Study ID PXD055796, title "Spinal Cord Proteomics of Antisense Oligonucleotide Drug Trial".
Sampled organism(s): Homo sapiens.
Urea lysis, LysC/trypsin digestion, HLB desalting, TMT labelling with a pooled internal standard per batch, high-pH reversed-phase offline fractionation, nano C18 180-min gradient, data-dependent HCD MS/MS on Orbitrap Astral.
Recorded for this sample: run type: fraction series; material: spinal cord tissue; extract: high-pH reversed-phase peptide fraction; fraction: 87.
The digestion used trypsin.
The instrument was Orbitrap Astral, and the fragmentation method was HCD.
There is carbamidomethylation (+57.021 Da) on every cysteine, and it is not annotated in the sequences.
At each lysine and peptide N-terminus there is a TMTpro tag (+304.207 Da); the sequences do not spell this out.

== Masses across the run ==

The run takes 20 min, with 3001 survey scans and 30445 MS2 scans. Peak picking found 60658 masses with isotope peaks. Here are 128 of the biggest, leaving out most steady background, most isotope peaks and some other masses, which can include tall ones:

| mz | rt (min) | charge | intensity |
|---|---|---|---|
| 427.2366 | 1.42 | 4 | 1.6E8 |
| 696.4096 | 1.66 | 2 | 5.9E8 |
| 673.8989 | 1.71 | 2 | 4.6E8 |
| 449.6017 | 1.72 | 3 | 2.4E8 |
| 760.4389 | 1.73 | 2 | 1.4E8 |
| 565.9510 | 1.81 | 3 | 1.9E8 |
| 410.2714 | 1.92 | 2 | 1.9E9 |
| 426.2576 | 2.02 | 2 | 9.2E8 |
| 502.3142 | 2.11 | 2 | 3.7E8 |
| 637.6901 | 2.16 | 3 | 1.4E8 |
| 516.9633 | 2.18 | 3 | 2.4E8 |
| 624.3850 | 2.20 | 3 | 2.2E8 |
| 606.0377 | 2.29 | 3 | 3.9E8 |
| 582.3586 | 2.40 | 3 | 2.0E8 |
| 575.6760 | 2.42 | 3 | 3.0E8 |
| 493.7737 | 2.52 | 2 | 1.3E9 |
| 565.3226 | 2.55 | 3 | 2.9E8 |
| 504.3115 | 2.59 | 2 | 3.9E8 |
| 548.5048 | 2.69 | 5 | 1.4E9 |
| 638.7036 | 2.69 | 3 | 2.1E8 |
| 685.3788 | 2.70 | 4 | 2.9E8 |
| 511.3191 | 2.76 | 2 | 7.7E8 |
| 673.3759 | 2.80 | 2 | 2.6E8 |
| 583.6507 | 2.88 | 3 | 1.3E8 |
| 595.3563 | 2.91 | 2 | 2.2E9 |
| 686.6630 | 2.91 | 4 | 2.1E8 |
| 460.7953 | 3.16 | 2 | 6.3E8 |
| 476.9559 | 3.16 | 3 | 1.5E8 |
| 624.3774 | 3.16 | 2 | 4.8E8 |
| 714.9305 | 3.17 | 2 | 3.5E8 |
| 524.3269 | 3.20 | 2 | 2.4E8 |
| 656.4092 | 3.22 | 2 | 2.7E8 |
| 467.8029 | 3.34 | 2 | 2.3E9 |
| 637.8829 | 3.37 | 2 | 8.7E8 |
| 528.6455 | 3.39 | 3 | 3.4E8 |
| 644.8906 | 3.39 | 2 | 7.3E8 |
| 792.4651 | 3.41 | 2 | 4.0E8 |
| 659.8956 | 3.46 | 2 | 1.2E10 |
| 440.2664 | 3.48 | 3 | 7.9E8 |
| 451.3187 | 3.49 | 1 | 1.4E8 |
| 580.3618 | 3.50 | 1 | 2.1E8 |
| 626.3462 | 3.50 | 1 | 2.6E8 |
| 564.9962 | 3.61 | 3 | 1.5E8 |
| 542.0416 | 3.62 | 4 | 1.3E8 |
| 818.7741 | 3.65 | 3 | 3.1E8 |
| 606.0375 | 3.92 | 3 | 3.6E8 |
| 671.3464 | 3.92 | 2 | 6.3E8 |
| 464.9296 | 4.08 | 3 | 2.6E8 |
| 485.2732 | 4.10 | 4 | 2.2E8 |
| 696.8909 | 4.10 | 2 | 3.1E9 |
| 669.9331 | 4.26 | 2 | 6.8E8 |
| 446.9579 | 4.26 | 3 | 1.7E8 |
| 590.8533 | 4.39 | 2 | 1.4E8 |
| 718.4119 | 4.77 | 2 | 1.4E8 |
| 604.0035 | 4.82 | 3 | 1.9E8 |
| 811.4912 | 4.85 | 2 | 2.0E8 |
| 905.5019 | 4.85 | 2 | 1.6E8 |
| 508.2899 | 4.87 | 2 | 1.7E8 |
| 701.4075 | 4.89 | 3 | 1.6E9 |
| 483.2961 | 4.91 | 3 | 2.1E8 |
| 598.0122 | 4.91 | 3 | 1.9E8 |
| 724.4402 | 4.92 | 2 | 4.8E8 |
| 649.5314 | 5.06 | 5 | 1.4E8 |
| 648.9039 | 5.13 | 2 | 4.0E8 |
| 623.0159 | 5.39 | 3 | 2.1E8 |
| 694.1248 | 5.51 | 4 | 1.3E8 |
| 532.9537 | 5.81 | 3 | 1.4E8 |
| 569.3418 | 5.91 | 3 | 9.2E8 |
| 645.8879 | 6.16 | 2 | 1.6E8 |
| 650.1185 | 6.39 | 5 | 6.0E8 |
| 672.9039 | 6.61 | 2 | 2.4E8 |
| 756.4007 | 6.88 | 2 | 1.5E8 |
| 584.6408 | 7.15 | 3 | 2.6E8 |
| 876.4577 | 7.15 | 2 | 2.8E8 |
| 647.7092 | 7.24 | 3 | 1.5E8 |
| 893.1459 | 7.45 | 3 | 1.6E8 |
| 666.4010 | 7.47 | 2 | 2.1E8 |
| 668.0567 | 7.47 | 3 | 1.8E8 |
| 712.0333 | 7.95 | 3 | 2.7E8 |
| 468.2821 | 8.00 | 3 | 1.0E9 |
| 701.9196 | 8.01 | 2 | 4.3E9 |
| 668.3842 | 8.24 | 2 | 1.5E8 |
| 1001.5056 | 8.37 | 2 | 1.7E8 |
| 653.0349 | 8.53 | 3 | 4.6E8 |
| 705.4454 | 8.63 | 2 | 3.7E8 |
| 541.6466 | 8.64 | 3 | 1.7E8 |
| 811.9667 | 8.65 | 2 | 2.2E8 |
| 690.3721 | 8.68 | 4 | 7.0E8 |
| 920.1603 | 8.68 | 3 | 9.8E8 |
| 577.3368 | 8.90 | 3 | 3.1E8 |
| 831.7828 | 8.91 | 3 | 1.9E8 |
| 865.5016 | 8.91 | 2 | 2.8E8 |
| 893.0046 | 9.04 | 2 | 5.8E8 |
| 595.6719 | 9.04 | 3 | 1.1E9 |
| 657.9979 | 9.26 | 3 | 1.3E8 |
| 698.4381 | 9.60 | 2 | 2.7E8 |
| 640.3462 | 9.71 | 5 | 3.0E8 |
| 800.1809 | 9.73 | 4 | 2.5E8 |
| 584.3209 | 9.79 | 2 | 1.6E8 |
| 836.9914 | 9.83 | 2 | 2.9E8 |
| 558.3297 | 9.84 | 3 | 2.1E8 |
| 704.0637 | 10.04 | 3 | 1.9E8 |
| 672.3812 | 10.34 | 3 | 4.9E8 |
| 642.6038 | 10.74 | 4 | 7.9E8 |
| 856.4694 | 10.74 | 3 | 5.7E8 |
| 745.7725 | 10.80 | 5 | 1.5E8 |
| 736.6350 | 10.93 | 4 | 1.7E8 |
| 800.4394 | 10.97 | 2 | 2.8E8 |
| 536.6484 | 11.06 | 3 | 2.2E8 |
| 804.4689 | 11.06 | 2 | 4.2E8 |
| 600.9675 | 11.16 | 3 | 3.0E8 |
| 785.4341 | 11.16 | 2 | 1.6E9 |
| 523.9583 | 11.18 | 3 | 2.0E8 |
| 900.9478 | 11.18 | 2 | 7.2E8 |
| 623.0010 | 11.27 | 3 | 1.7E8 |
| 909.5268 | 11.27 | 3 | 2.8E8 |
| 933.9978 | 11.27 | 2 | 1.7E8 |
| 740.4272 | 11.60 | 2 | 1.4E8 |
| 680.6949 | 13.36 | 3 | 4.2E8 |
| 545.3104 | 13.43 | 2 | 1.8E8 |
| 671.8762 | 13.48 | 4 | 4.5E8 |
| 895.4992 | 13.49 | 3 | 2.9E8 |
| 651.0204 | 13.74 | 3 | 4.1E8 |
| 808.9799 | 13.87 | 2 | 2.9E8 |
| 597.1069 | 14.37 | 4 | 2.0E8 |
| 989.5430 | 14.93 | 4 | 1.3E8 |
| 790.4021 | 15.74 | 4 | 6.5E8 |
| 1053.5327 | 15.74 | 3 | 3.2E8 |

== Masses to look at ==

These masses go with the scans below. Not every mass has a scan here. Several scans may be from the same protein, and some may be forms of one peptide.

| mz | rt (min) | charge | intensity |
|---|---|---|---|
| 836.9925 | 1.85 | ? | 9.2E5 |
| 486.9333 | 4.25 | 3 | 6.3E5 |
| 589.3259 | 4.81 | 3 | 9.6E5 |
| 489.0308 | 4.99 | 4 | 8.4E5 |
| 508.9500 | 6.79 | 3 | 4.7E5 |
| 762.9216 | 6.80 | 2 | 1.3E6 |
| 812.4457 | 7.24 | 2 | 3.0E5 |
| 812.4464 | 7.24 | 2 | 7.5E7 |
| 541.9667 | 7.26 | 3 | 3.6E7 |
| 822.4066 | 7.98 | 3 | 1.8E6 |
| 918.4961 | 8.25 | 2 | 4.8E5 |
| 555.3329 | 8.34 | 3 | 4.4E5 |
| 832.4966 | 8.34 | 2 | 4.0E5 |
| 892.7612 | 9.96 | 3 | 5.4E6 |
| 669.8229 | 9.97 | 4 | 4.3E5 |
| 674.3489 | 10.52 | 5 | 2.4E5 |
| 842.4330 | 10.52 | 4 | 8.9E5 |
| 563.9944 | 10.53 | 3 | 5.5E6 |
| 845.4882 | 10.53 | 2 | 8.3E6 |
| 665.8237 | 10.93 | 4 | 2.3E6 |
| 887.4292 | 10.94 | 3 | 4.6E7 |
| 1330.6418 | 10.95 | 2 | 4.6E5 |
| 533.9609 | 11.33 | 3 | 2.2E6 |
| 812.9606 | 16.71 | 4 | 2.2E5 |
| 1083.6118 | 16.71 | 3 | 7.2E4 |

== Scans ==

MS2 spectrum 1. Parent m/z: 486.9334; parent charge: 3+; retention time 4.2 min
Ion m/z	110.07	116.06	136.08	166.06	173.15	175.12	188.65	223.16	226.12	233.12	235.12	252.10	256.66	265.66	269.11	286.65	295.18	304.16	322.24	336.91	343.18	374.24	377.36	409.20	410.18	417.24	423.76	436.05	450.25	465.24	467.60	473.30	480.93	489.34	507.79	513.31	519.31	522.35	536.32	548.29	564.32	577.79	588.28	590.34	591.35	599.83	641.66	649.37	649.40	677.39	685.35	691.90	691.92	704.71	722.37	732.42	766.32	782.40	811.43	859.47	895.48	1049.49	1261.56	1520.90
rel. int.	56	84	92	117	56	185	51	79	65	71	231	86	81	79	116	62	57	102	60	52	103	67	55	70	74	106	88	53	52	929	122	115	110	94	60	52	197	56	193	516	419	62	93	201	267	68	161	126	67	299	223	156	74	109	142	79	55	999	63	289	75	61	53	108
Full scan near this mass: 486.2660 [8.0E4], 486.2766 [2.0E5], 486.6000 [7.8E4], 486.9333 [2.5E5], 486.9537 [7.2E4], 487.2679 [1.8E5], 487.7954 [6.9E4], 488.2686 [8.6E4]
Annotation: 110.07: Imm-H | 175.12: y1 | 235.12: PH internal | 304.16: y2 | 343.18: y5 2+ | 417.24: y3 | 465.24: b1 | 480.93: p-H2O 3+ | 536.32: a2 | 548.29: y4 | 564.32: b2 | 649.40: a3 | 677.39: b3 | 685.35: y5 | 782.40: y6 | 895.48: y7
Leading candidate: CVLPHMIER
Estimated confidence: secure, 99%

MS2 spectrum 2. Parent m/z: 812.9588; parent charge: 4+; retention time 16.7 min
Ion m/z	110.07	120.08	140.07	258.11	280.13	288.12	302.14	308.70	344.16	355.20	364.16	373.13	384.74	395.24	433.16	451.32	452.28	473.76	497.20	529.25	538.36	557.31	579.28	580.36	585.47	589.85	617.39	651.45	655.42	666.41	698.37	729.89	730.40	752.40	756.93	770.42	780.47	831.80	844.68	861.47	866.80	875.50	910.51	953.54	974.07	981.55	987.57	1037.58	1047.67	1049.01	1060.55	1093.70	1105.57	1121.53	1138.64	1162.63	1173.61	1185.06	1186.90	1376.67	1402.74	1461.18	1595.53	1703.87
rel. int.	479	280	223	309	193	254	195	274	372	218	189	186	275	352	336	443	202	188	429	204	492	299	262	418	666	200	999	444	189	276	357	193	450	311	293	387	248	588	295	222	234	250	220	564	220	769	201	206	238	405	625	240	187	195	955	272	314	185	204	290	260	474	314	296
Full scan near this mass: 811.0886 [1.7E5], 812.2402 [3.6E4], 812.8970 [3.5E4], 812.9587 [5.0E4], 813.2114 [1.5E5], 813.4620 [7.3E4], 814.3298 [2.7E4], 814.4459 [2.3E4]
Annotation: 451.32: y1 | 538.36: y2 | 617.39: b3 | 651.45: y3 | 780.47: y4 | 987.57: b6 | 1037.58: y6
Leading candidate: QALQELTQNQVVLLDTLEQEISK
Estimated confidence: probable, 90%

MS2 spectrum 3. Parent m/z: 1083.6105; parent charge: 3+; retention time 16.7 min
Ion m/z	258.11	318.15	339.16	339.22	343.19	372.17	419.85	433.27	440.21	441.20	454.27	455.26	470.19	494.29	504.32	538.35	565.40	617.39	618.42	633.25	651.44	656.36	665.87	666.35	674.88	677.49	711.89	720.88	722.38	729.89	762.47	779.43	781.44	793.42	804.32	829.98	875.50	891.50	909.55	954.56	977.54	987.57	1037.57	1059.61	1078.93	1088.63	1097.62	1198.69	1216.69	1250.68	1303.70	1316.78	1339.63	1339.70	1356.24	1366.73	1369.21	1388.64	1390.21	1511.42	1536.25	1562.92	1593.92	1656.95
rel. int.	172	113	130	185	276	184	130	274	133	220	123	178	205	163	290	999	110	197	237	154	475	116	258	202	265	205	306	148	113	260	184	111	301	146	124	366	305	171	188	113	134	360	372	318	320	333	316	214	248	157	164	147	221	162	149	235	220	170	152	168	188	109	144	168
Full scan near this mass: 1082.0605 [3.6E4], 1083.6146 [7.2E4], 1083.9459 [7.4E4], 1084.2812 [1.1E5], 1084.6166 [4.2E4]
Same neutral mass as scan 2, in a different charge state and at about the same time. Recurring here: scan 2's b3, b6, y2, y3 and y6.
Annotation: 433.27: b1 | 504.32: b2 | 538.35: y2 | 617.39: b3 | 651.44: y3 | 762.47: y4-H2O | 891.50: y5-NH3 | 987.57: b6 | 1037.57: y6 | 1088.63: b7 | 1198.69: b8-H2O | 1216.69: b8 | 1366.73: y9 | 1656.95: b12
Leading candidate: QALQELTQNQVVLLDTLEQEISK
Estimated confidence: secure, 99%

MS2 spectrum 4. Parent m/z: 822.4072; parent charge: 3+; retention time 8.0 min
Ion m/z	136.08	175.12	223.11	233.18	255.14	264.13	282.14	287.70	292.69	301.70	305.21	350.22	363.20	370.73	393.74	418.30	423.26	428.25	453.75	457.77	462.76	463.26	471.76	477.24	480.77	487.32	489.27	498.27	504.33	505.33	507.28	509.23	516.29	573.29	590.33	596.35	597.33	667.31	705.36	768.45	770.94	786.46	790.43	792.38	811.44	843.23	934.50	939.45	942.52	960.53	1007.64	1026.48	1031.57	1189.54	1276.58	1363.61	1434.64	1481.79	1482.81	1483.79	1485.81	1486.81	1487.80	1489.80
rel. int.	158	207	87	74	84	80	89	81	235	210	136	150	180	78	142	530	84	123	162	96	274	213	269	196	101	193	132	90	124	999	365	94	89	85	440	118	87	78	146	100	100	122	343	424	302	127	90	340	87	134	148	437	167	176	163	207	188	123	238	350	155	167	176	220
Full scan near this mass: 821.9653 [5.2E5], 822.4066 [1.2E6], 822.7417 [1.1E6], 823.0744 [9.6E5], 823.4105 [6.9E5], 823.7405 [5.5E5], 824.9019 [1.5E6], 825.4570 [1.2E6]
Annotation: 136.08: Imm-Y | 175.12: y1 | 264.13: SPP-H2O internal | 282.14: SPP internal | 305.21: intact tag | 363.20: y3 | 418.30: b1 | 477.24: y4 | 487.32: b2-H2O | 505.33: b2 | 573.29: y5-NH3 | 590.33: y5 | 705.36: y6 | 768.45: b5-H2O | 786.46: b5 | 792.38: y7 | 939.45: y8 | 942.52: b7-H2O | 960.53: b7 | 1026.48: y9 | 1031.57: b8 | 1189.54: y10 | 1276.58: y11 | 1363.61: y12 | 1434.64: y13
Leading candidate: LSPPSSSAASSYSFSDLNSTR
Estimated confidence: secure, 99%

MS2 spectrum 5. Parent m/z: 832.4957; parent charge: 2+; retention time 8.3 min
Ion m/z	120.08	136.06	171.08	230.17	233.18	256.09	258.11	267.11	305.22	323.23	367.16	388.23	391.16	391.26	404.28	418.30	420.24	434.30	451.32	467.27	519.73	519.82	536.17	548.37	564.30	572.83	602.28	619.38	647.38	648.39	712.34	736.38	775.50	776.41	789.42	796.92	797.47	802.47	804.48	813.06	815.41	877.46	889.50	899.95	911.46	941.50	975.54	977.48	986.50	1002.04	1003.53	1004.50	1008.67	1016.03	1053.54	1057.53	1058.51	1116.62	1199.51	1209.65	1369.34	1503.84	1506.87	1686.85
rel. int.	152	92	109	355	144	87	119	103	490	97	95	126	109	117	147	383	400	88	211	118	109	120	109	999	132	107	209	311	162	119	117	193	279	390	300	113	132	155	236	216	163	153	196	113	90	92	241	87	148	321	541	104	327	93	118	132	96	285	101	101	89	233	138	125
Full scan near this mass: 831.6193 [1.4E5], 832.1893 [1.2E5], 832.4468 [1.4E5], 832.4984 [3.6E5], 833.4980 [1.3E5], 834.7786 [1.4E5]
Annotation: 305.22: intact tag | 420.24: b1 | 434.30: y1-NH3 | 451.32: y1 | 548.37: y2 | 775.50: y4 | 776.41: b4 | 889.50: b5 | 975.54: a6 | 986.50: b6-NH3 | 1003.53: b6 | 1116.62: b7
Leading candidate: DINELNLPK
Estimated confidence: secure, 99%

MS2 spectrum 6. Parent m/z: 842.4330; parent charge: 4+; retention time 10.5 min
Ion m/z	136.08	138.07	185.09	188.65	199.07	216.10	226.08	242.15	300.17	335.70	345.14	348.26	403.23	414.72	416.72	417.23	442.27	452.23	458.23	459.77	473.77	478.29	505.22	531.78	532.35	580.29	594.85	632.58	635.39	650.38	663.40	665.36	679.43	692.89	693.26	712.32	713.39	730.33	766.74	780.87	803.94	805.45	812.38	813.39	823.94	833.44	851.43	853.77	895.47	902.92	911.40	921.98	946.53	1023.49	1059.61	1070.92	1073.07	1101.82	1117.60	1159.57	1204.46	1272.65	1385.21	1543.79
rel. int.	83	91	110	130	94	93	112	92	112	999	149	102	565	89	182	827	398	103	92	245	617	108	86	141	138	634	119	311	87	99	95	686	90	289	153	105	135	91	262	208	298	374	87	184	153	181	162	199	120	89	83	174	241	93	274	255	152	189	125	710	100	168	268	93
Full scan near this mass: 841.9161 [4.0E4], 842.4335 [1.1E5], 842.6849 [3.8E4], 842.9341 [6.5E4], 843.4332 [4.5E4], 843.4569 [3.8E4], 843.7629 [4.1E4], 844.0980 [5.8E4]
Annotation: 136.08: Imm-Y | 335.70: b3 2+ | 345.14: TNE internal | 417.23: b4 2+ | 442.27: b1 | 473.77: b5 2+ | 665.36: y5 | 805.45: a4 | 833.44: b4 | 851.43: y7 | 946.53: b5 | 1059.61: b6 | 1159.57: y10-CH4SO
Leading candidate: HLDYLIQATNETNVNIPQM[+15.9949]ADTLFER
Estimated confidence: probable, 90%

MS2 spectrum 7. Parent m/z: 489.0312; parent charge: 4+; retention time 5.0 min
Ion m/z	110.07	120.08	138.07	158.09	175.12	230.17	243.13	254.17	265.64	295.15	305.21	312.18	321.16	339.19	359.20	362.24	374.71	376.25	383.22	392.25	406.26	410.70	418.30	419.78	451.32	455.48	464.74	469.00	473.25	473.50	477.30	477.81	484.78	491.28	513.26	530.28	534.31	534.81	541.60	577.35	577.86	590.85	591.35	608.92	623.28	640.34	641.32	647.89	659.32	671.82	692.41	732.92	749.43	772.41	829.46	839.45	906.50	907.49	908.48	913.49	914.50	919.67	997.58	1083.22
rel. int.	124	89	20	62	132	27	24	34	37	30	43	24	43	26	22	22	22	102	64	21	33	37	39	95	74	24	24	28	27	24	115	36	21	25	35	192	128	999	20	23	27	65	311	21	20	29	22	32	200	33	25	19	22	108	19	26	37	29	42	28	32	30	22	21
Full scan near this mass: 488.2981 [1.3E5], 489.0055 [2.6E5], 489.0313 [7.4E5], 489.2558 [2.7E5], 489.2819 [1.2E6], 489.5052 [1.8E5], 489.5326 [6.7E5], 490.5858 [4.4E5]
Annotation: 110.07: Imm-H | 120.08: Imm-F | 158.09: y1-NH3 | 175.12: y1 | 243.13: IE internal | 265.64: y4 2+ | 295.15: y2-NH3 | 305.21: intact tag | 312.18: y2 | 321.16: y5-H2O 2+ | 383.22: y3 | 406.26: b1 | 419.78: b2 2+ | 477.30: b3 2+ | 530.28: y4 | 534.81: b4 2+ | 591.35: b5 2+ | 641.32: y5-H2O | 647.89: b6 2+ | 659.32: y5 | 772.41: y6
Leading candidate: TKDDIIEFAHR
Estimated confidence: secure, 99%

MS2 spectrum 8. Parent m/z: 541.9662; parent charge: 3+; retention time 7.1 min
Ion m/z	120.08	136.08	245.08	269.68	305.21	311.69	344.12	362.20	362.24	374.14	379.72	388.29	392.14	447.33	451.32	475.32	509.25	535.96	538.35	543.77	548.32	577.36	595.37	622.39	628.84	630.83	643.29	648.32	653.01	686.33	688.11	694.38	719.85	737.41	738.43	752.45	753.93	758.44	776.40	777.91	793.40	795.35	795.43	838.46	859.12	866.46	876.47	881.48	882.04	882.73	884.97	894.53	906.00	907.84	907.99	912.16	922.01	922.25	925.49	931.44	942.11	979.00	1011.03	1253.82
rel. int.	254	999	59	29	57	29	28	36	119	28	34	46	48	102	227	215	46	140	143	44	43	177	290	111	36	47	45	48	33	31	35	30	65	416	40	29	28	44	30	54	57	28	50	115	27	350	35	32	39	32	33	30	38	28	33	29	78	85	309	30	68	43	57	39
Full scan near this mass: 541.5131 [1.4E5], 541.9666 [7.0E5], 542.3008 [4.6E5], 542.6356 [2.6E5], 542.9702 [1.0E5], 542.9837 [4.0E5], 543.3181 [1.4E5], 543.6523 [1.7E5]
Annotation: 120.08: Imm-F | 136.08: Imm-Y | 245.08: DE internal | 269.68: y2 2+ | 305.21: intact tag | 362.24: b1 | 374.14: FDE-H2O internal | 379.72: y4 2+ | 392.14: FDE internal | 447.33: a2 | 451.32: y1 | 475.32: b2 | 535.96: p-H2O 3+ | 538.35: y2 | 577.36: y3-H2O | 595.37: y3 | 622.39: b3 | 737.41: b4 | 758.44: y4 | 838.46: a5 | 866.46: b5
Leading candidate: GLFDEYGSK
Estimated confidence: secure, 99%

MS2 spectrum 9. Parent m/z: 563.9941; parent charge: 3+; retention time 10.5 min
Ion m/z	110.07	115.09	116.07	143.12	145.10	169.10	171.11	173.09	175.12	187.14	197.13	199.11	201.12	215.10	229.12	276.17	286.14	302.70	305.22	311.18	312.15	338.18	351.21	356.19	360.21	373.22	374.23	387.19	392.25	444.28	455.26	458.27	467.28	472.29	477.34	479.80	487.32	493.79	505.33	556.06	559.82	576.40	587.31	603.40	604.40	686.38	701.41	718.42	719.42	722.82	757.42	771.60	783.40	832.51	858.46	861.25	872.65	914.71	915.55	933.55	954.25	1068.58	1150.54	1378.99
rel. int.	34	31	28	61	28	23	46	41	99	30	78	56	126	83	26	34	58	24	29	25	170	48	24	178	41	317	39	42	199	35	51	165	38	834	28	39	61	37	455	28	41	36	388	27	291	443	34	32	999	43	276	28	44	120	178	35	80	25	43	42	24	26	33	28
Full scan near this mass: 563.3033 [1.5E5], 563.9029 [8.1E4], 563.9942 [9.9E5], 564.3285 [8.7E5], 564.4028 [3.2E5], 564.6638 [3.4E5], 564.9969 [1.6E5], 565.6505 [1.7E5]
Annotation: 143.12: AV-CO internal | 145.10: TA-CO internal | 171.11: AV internal | 173.09: TA internal | 175.12: y1 | 197.13: VP internal | 199.11: PT internal | 215.10: VD internal | 276.17: y2 | 312.15: DVP internal | 356.19: y3-NH3 | 373.22: y3 | 387.19: TAVD internal | 392.25: b1 | 455.26: y4-NH3 | 472.29: y4 | 477.34: a2 | 487.32: b2-H2O | 505.33: b2 | 576.40: a3 | 587.31: y5 | 604.40: b3 | 686.38: y6 | 701.41: b4-H2O | 719.42: b4 | 757.42: y7 | 832.51: b5 | 858.46: y8 | 915.55: b6-H2O | 933.55: b6 | 1068.58: y10-H2O
Leading candidate: SLVDLTAVDVPTR
Estimated confidence: secure, 99%

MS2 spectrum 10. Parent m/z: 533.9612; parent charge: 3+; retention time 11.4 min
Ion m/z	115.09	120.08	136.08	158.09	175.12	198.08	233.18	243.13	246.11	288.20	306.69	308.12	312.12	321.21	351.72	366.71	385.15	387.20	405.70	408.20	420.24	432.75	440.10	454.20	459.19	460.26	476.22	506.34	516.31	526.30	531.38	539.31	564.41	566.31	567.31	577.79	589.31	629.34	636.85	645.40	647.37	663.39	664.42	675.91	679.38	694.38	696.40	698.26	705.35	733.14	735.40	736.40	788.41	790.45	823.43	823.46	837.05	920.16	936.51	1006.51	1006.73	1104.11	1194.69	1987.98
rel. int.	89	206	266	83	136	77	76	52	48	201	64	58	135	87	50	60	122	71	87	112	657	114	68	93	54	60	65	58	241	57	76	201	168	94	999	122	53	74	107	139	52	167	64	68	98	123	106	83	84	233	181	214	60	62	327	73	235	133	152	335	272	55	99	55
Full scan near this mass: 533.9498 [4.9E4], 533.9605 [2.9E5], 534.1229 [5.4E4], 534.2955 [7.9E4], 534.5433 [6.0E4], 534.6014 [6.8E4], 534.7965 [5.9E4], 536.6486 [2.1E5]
Annotation: 120.08: Imm-F | 136.08: Imm-Y | 158.09: y1-NH3 | 175.12: y1 | 243.13: EL internal | 288.20: y2 | 308.12: SGY internal | 420.24: b1 | 516.31: y4 | 539.31: a2 | 567.31: b2 | 679.38: y5 | 736.40: y6 | 823.43: y7 | 936.51: y8
Leading candidate: DFPLSGYVELR
Estimated confidence: secure, 99%

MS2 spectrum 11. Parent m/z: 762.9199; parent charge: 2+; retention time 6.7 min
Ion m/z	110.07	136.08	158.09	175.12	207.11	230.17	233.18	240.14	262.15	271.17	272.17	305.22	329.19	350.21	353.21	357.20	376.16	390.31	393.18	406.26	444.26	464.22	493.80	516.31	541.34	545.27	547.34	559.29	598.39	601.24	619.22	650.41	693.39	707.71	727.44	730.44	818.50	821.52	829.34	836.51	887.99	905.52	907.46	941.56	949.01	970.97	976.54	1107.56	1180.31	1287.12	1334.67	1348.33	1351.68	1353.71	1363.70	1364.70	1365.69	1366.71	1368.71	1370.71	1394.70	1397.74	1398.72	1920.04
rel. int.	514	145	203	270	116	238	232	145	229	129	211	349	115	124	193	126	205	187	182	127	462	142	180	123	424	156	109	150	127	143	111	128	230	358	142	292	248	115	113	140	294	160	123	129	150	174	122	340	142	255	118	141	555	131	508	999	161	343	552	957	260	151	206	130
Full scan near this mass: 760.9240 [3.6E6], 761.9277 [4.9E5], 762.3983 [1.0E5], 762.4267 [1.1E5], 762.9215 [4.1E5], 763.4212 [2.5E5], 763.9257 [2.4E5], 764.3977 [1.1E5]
Annotation: 158.09: y1-NH3 | 175.12: y1 | 262.15: y2 | 376.16: y3-NH3 | 390.31: a1 | 393.18: y3 | 545.27: y10-H2O 2+ | 547.34: b2 | 818.50: b5 | 905.52: b6 | 907.46: y8 | 1107.56: y10
Leading candidate: IEASLSVQMSR
Estimated confidence: secure, 99%

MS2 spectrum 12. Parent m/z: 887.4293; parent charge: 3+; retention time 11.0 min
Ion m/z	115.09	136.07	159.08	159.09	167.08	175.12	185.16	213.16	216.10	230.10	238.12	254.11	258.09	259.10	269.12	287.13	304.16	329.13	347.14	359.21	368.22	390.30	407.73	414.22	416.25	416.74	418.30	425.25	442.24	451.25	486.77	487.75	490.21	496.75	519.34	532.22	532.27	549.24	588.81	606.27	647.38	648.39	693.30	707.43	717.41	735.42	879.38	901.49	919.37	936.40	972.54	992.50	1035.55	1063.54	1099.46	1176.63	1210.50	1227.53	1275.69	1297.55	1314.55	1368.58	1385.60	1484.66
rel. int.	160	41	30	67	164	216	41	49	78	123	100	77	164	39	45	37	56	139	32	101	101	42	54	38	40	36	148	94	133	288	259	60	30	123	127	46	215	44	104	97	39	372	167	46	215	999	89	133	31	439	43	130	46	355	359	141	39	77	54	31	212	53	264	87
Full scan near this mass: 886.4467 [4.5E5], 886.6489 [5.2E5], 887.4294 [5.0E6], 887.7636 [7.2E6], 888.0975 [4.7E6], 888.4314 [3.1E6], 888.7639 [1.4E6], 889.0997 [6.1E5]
Annotation: 136.07: Imm-Y | 159.08: AS internal | 159.09: Imm-W | 175.12: y1 | 185.16: LV-CO internal | 213.16: LV internal | 216.10: SQ internal | 230.10: PC-CO internal | 258.09: PC internal | 259.10: SGN internal | 287.13: y2-NH3 | 304.16: y2 | 329.13: PCA internal | 390.30: a1 | 418.30: b1 | 519.34: b2 | 532.22: y4-NH3 | 549.24: y4 | 606.27: y5 | 648.39: b3 | 693.30: y6 | 707.43: a4 | 717.41: b4-H2O | 735.42: b4 | 879.38: y7 | 919.37: y8-NH3 | 936.40: y8 | 992.50: b6 | 1035.55: a7 | 1063.54: b7 | 1099.46: y9 | 1176.63: b8 | 1210.50: y10-NH3 | 1227.53: y10 | 1275.69: b9 | 1314.55: y11 | 1385.60: y12 | 1484.66: y13
Leading candidate: LTESPCALVASQYGWSGNMER
Estimated confidence: secure, 99%

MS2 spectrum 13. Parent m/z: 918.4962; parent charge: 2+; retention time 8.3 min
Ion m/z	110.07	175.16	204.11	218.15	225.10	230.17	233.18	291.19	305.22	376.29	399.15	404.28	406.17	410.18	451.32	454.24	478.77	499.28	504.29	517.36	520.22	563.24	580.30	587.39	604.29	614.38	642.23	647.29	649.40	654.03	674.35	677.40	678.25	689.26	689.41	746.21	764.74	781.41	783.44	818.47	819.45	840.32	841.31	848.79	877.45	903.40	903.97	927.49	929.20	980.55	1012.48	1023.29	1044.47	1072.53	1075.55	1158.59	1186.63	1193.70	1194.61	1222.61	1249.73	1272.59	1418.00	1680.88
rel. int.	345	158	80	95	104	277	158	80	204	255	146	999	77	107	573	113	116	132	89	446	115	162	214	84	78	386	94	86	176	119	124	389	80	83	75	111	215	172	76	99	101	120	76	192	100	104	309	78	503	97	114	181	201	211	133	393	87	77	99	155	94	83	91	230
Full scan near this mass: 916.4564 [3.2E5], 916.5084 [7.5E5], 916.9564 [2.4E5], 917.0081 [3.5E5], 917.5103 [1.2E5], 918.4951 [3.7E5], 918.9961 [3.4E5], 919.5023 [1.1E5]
Annotation: 305.22: intact tag | 376.29: a1 | 399.15: PDEG internal | 404.28: b1 | 451.32: y1 | 517.36: b2 | 580.30: y7 2+ | 614.38: y2 | 649.40: a3 | 677.40: b3 | 818.47: y4 | 1075.55: b7 | 1194.61: a8 | 1222.61: b8
Leading candidate: VICPDEGFYK
Estimated confidence: secure, 99%

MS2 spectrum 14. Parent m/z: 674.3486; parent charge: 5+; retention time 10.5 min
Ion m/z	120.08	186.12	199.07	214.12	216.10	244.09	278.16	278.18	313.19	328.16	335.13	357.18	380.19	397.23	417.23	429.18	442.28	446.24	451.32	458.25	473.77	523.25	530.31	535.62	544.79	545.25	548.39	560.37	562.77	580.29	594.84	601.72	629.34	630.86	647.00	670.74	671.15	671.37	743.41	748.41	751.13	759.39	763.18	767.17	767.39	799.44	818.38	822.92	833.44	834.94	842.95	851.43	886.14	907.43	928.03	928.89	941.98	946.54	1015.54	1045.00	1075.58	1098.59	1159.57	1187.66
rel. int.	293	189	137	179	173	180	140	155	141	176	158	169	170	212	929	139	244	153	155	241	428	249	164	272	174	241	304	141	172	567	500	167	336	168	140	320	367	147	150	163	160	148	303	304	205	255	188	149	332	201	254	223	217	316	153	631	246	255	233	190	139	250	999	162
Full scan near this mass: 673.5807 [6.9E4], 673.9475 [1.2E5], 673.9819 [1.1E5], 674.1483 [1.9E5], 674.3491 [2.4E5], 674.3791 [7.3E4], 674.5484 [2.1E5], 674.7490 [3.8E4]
Annotation: -
Leading candidate: unknown

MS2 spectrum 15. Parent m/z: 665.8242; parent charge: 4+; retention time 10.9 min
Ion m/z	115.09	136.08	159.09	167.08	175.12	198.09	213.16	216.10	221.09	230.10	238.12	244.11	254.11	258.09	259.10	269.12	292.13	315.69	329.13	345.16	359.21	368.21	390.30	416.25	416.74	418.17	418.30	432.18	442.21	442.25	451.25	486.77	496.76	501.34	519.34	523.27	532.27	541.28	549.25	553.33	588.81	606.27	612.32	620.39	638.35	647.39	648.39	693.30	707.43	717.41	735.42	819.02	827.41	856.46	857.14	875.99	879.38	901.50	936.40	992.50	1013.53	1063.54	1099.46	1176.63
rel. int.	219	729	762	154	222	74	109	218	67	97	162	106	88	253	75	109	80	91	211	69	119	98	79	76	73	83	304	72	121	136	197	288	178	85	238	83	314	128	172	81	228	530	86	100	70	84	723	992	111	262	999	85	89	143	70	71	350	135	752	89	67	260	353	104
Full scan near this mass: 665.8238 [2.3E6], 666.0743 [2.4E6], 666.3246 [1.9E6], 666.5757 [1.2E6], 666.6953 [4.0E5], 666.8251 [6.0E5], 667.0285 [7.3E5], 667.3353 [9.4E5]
Same neutral mass as scan 12, in a different charge state and at about the same time. The peaks in common include that scan's b8, y1, y4, y5, y6, y7, y8 and y9.
Annotation: 136.08: Imm-Y | 159.09: Imm-W | 175.12: y1 | 198.09: SQ-H2O internal | 213.16: LV internal | 216.10: SQ internal | 221.09: YG internal | 230.10: PC-CO internal | 244.11: GW internal | 258.09: PC internal | 259.10: SGN internal | 292.13: QY internal | 329.13: PCA internal | 345.16: CAL internal | 390.30: a1 | 418.17: y3-NH3 | 418.30: b1 | 442.21: PCAL internal | 501.34: b2-H2O | 519.34: b2 | 541.28: PCALV internal | 549.25: y4 | 606.27: y5 | 612.32: PCALVA internal | 620.39: a3 | 648.39: b3 | 693.30: y6 | 707.43: a4 | 717.41: b4-H2O | 735.42: b4 | 879.38: y7 | 936.40: y8 | 992.50: b6 | 1063.54: b7 | 1099.46: y9 | 1176.63: b8
Leading candidate: LTESPCALVASQYGWSGNMER
Estimated confidence: secure, 99%

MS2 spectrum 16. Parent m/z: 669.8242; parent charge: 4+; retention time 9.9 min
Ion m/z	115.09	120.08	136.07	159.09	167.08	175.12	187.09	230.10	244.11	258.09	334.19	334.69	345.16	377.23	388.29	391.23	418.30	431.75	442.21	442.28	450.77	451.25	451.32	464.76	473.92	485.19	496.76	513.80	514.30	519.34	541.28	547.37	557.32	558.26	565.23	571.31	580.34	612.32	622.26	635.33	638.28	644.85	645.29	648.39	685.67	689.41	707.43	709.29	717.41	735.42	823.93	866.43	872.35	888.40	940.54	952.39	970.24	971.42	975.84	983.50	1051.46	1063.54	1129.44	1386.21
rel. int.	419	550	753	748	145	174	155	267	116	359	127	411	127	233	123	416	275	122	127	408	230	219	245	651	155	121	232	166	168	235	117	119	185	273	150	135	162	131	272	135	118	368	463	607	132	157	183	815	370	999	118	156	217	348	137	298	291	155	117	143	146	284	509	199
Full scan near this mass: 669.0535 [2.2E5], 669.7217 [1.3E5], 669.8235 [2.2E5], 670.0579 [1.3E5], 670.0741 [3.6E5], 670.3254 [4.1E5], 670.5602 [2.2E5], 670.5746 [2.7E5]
Against scan 15, the neutral mass is about 16.00 Da heavier. Recurring here: scan 15's b1, b2, b3, b4, b7 and y1. Moved by the same mass: scan 15's y4 to 565.23, y5 to 622.26, y6 to 709.29, y8 to 952.39.
Annotation: 136.07: Imm-Y | 159.09: Imm-W | 175.12: y1 | 345.16: CAL internal | 418.30: b1 | 519.34: b2 | 541.28: PCALV internal | 558.26: y5-CH4SO | 565.23: y4 | 612.32: PCALVA internal | 622.26: y5 | 645.29: y6-CH4SO | 648.39: b3 | 707.43: a4 | 709.29: y6 | 717.41: b4-H2O | 735.42: b4 | 952.39: y8 | 971.42: y17 2+ | 1051.46: y9-CH4SO | 1063.54: b7
Leading candidate: LTESPCALVASQYGWSGNM[+15.9949]ER
Estimated confidence: secure, 99%

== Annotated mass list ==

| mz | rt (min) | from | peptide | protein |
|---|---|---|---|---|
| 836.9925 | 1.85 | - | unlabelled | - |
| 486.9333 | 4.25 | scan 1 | CVLPHMIER | DHRS7 |
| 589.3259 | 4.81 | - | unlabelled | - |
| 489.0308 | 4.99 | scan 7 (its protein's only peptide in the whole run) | TKDDIIEFAHR | TMX3 (rests on one peptide) |
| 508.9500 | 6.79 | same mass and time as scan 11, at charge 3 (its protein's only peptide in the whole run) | IEASLSVQMSR | HHATL (rests on one peptide) |
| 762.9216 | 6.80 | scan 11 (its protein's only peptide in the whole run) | IEASLSVQMSR | HHATL (rests on one peptide) |
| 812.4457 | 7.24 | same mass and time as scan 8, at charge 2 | GLFDEYGSK | HSP90B1 (or a close relative) |
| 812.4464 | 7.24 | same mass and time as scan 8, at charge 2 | GLFDEYGSK | HSP90B1 (or a close relative) |
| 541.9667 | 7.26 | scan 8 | GLFDEYGSK | HSP90B1 (or a close relative) |
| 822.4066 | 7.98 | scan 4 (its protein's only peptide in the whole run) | LSPPSSSAASSYSFSDLNSTR | EMD (rests on one peptide) |
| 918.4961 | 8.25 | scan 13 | VICPDEGFYK | UBE2M |
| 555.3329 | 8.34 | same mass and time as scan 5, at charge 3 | DINELNLPK | UBE2M |
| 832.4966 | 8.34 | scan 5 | DINELNLPK | UBE2M |
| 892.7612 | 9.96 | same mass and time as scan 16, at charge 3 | LTESPCALVASQYGWSGNM[+15.9949]ER | HSP90B1 |
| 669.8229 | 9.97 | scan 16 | LTESPCALVASQYGWSGNM[+15.9949]ER | HSP90B1 |
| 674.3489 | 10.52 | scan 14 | unlabelled | - |
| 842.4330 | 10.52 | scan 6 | HLDYLIQATNETNVNIPQM[+15.9949]ADTLFER | SNAP91 |
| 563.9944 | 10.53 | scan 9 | SLVDLTAVDVPTR | NDUFS3 |
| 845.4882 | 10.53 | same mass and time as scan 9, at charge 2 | SLVDLTAVDVPTR | NDUFS3 |
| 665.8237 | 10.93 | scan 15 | LTESPCALVASQYGWSGNMER | HSP90B1 |
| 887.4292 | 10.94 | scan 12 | LTESPCALVASQYGWSGNMER | HSP90B1 |
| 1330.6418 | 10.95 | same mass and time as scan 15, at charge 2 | LTESPCALVASQYGWSGNMER | HSP90B1 |
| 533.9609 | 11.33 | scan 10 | DFPLSGYVELR | NDUFS3 |
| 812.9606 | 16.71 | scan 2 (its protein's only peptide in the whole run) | QALQELTQNQVVLLDTLEQEISK | BLOC1S6 (rests on one peptide) |
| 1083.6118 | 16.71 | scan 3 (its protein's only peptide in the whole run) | QALQELTQNQVVLLDTLEQEISK | BLOC1S6 (rests on one peptide) |

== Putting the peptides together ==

- Scans 5 and 13: 2 peptides of NEDD8-conjugating enzyme Ubc12 (UBE2M, P61081). These scans cover residues 37-45 and 63-72 of its 183 residues.
- Scans 8, 12, 15 and 16: 2 peptides of Endoplasmin (HSP90B1, P14625). These scans cover residues 396-404 and 640-660 of its 803 residues. 1 of the peptides could also come from a close relative.
- Scans 9 and 10: 2 peptides of NADH dehydrogenase [ubiquinone] iron-sulfur protein 3, mitochondrial (NDUFS3, O75489). These scans cover residues 110-122 and 201-211 of its 264 residues.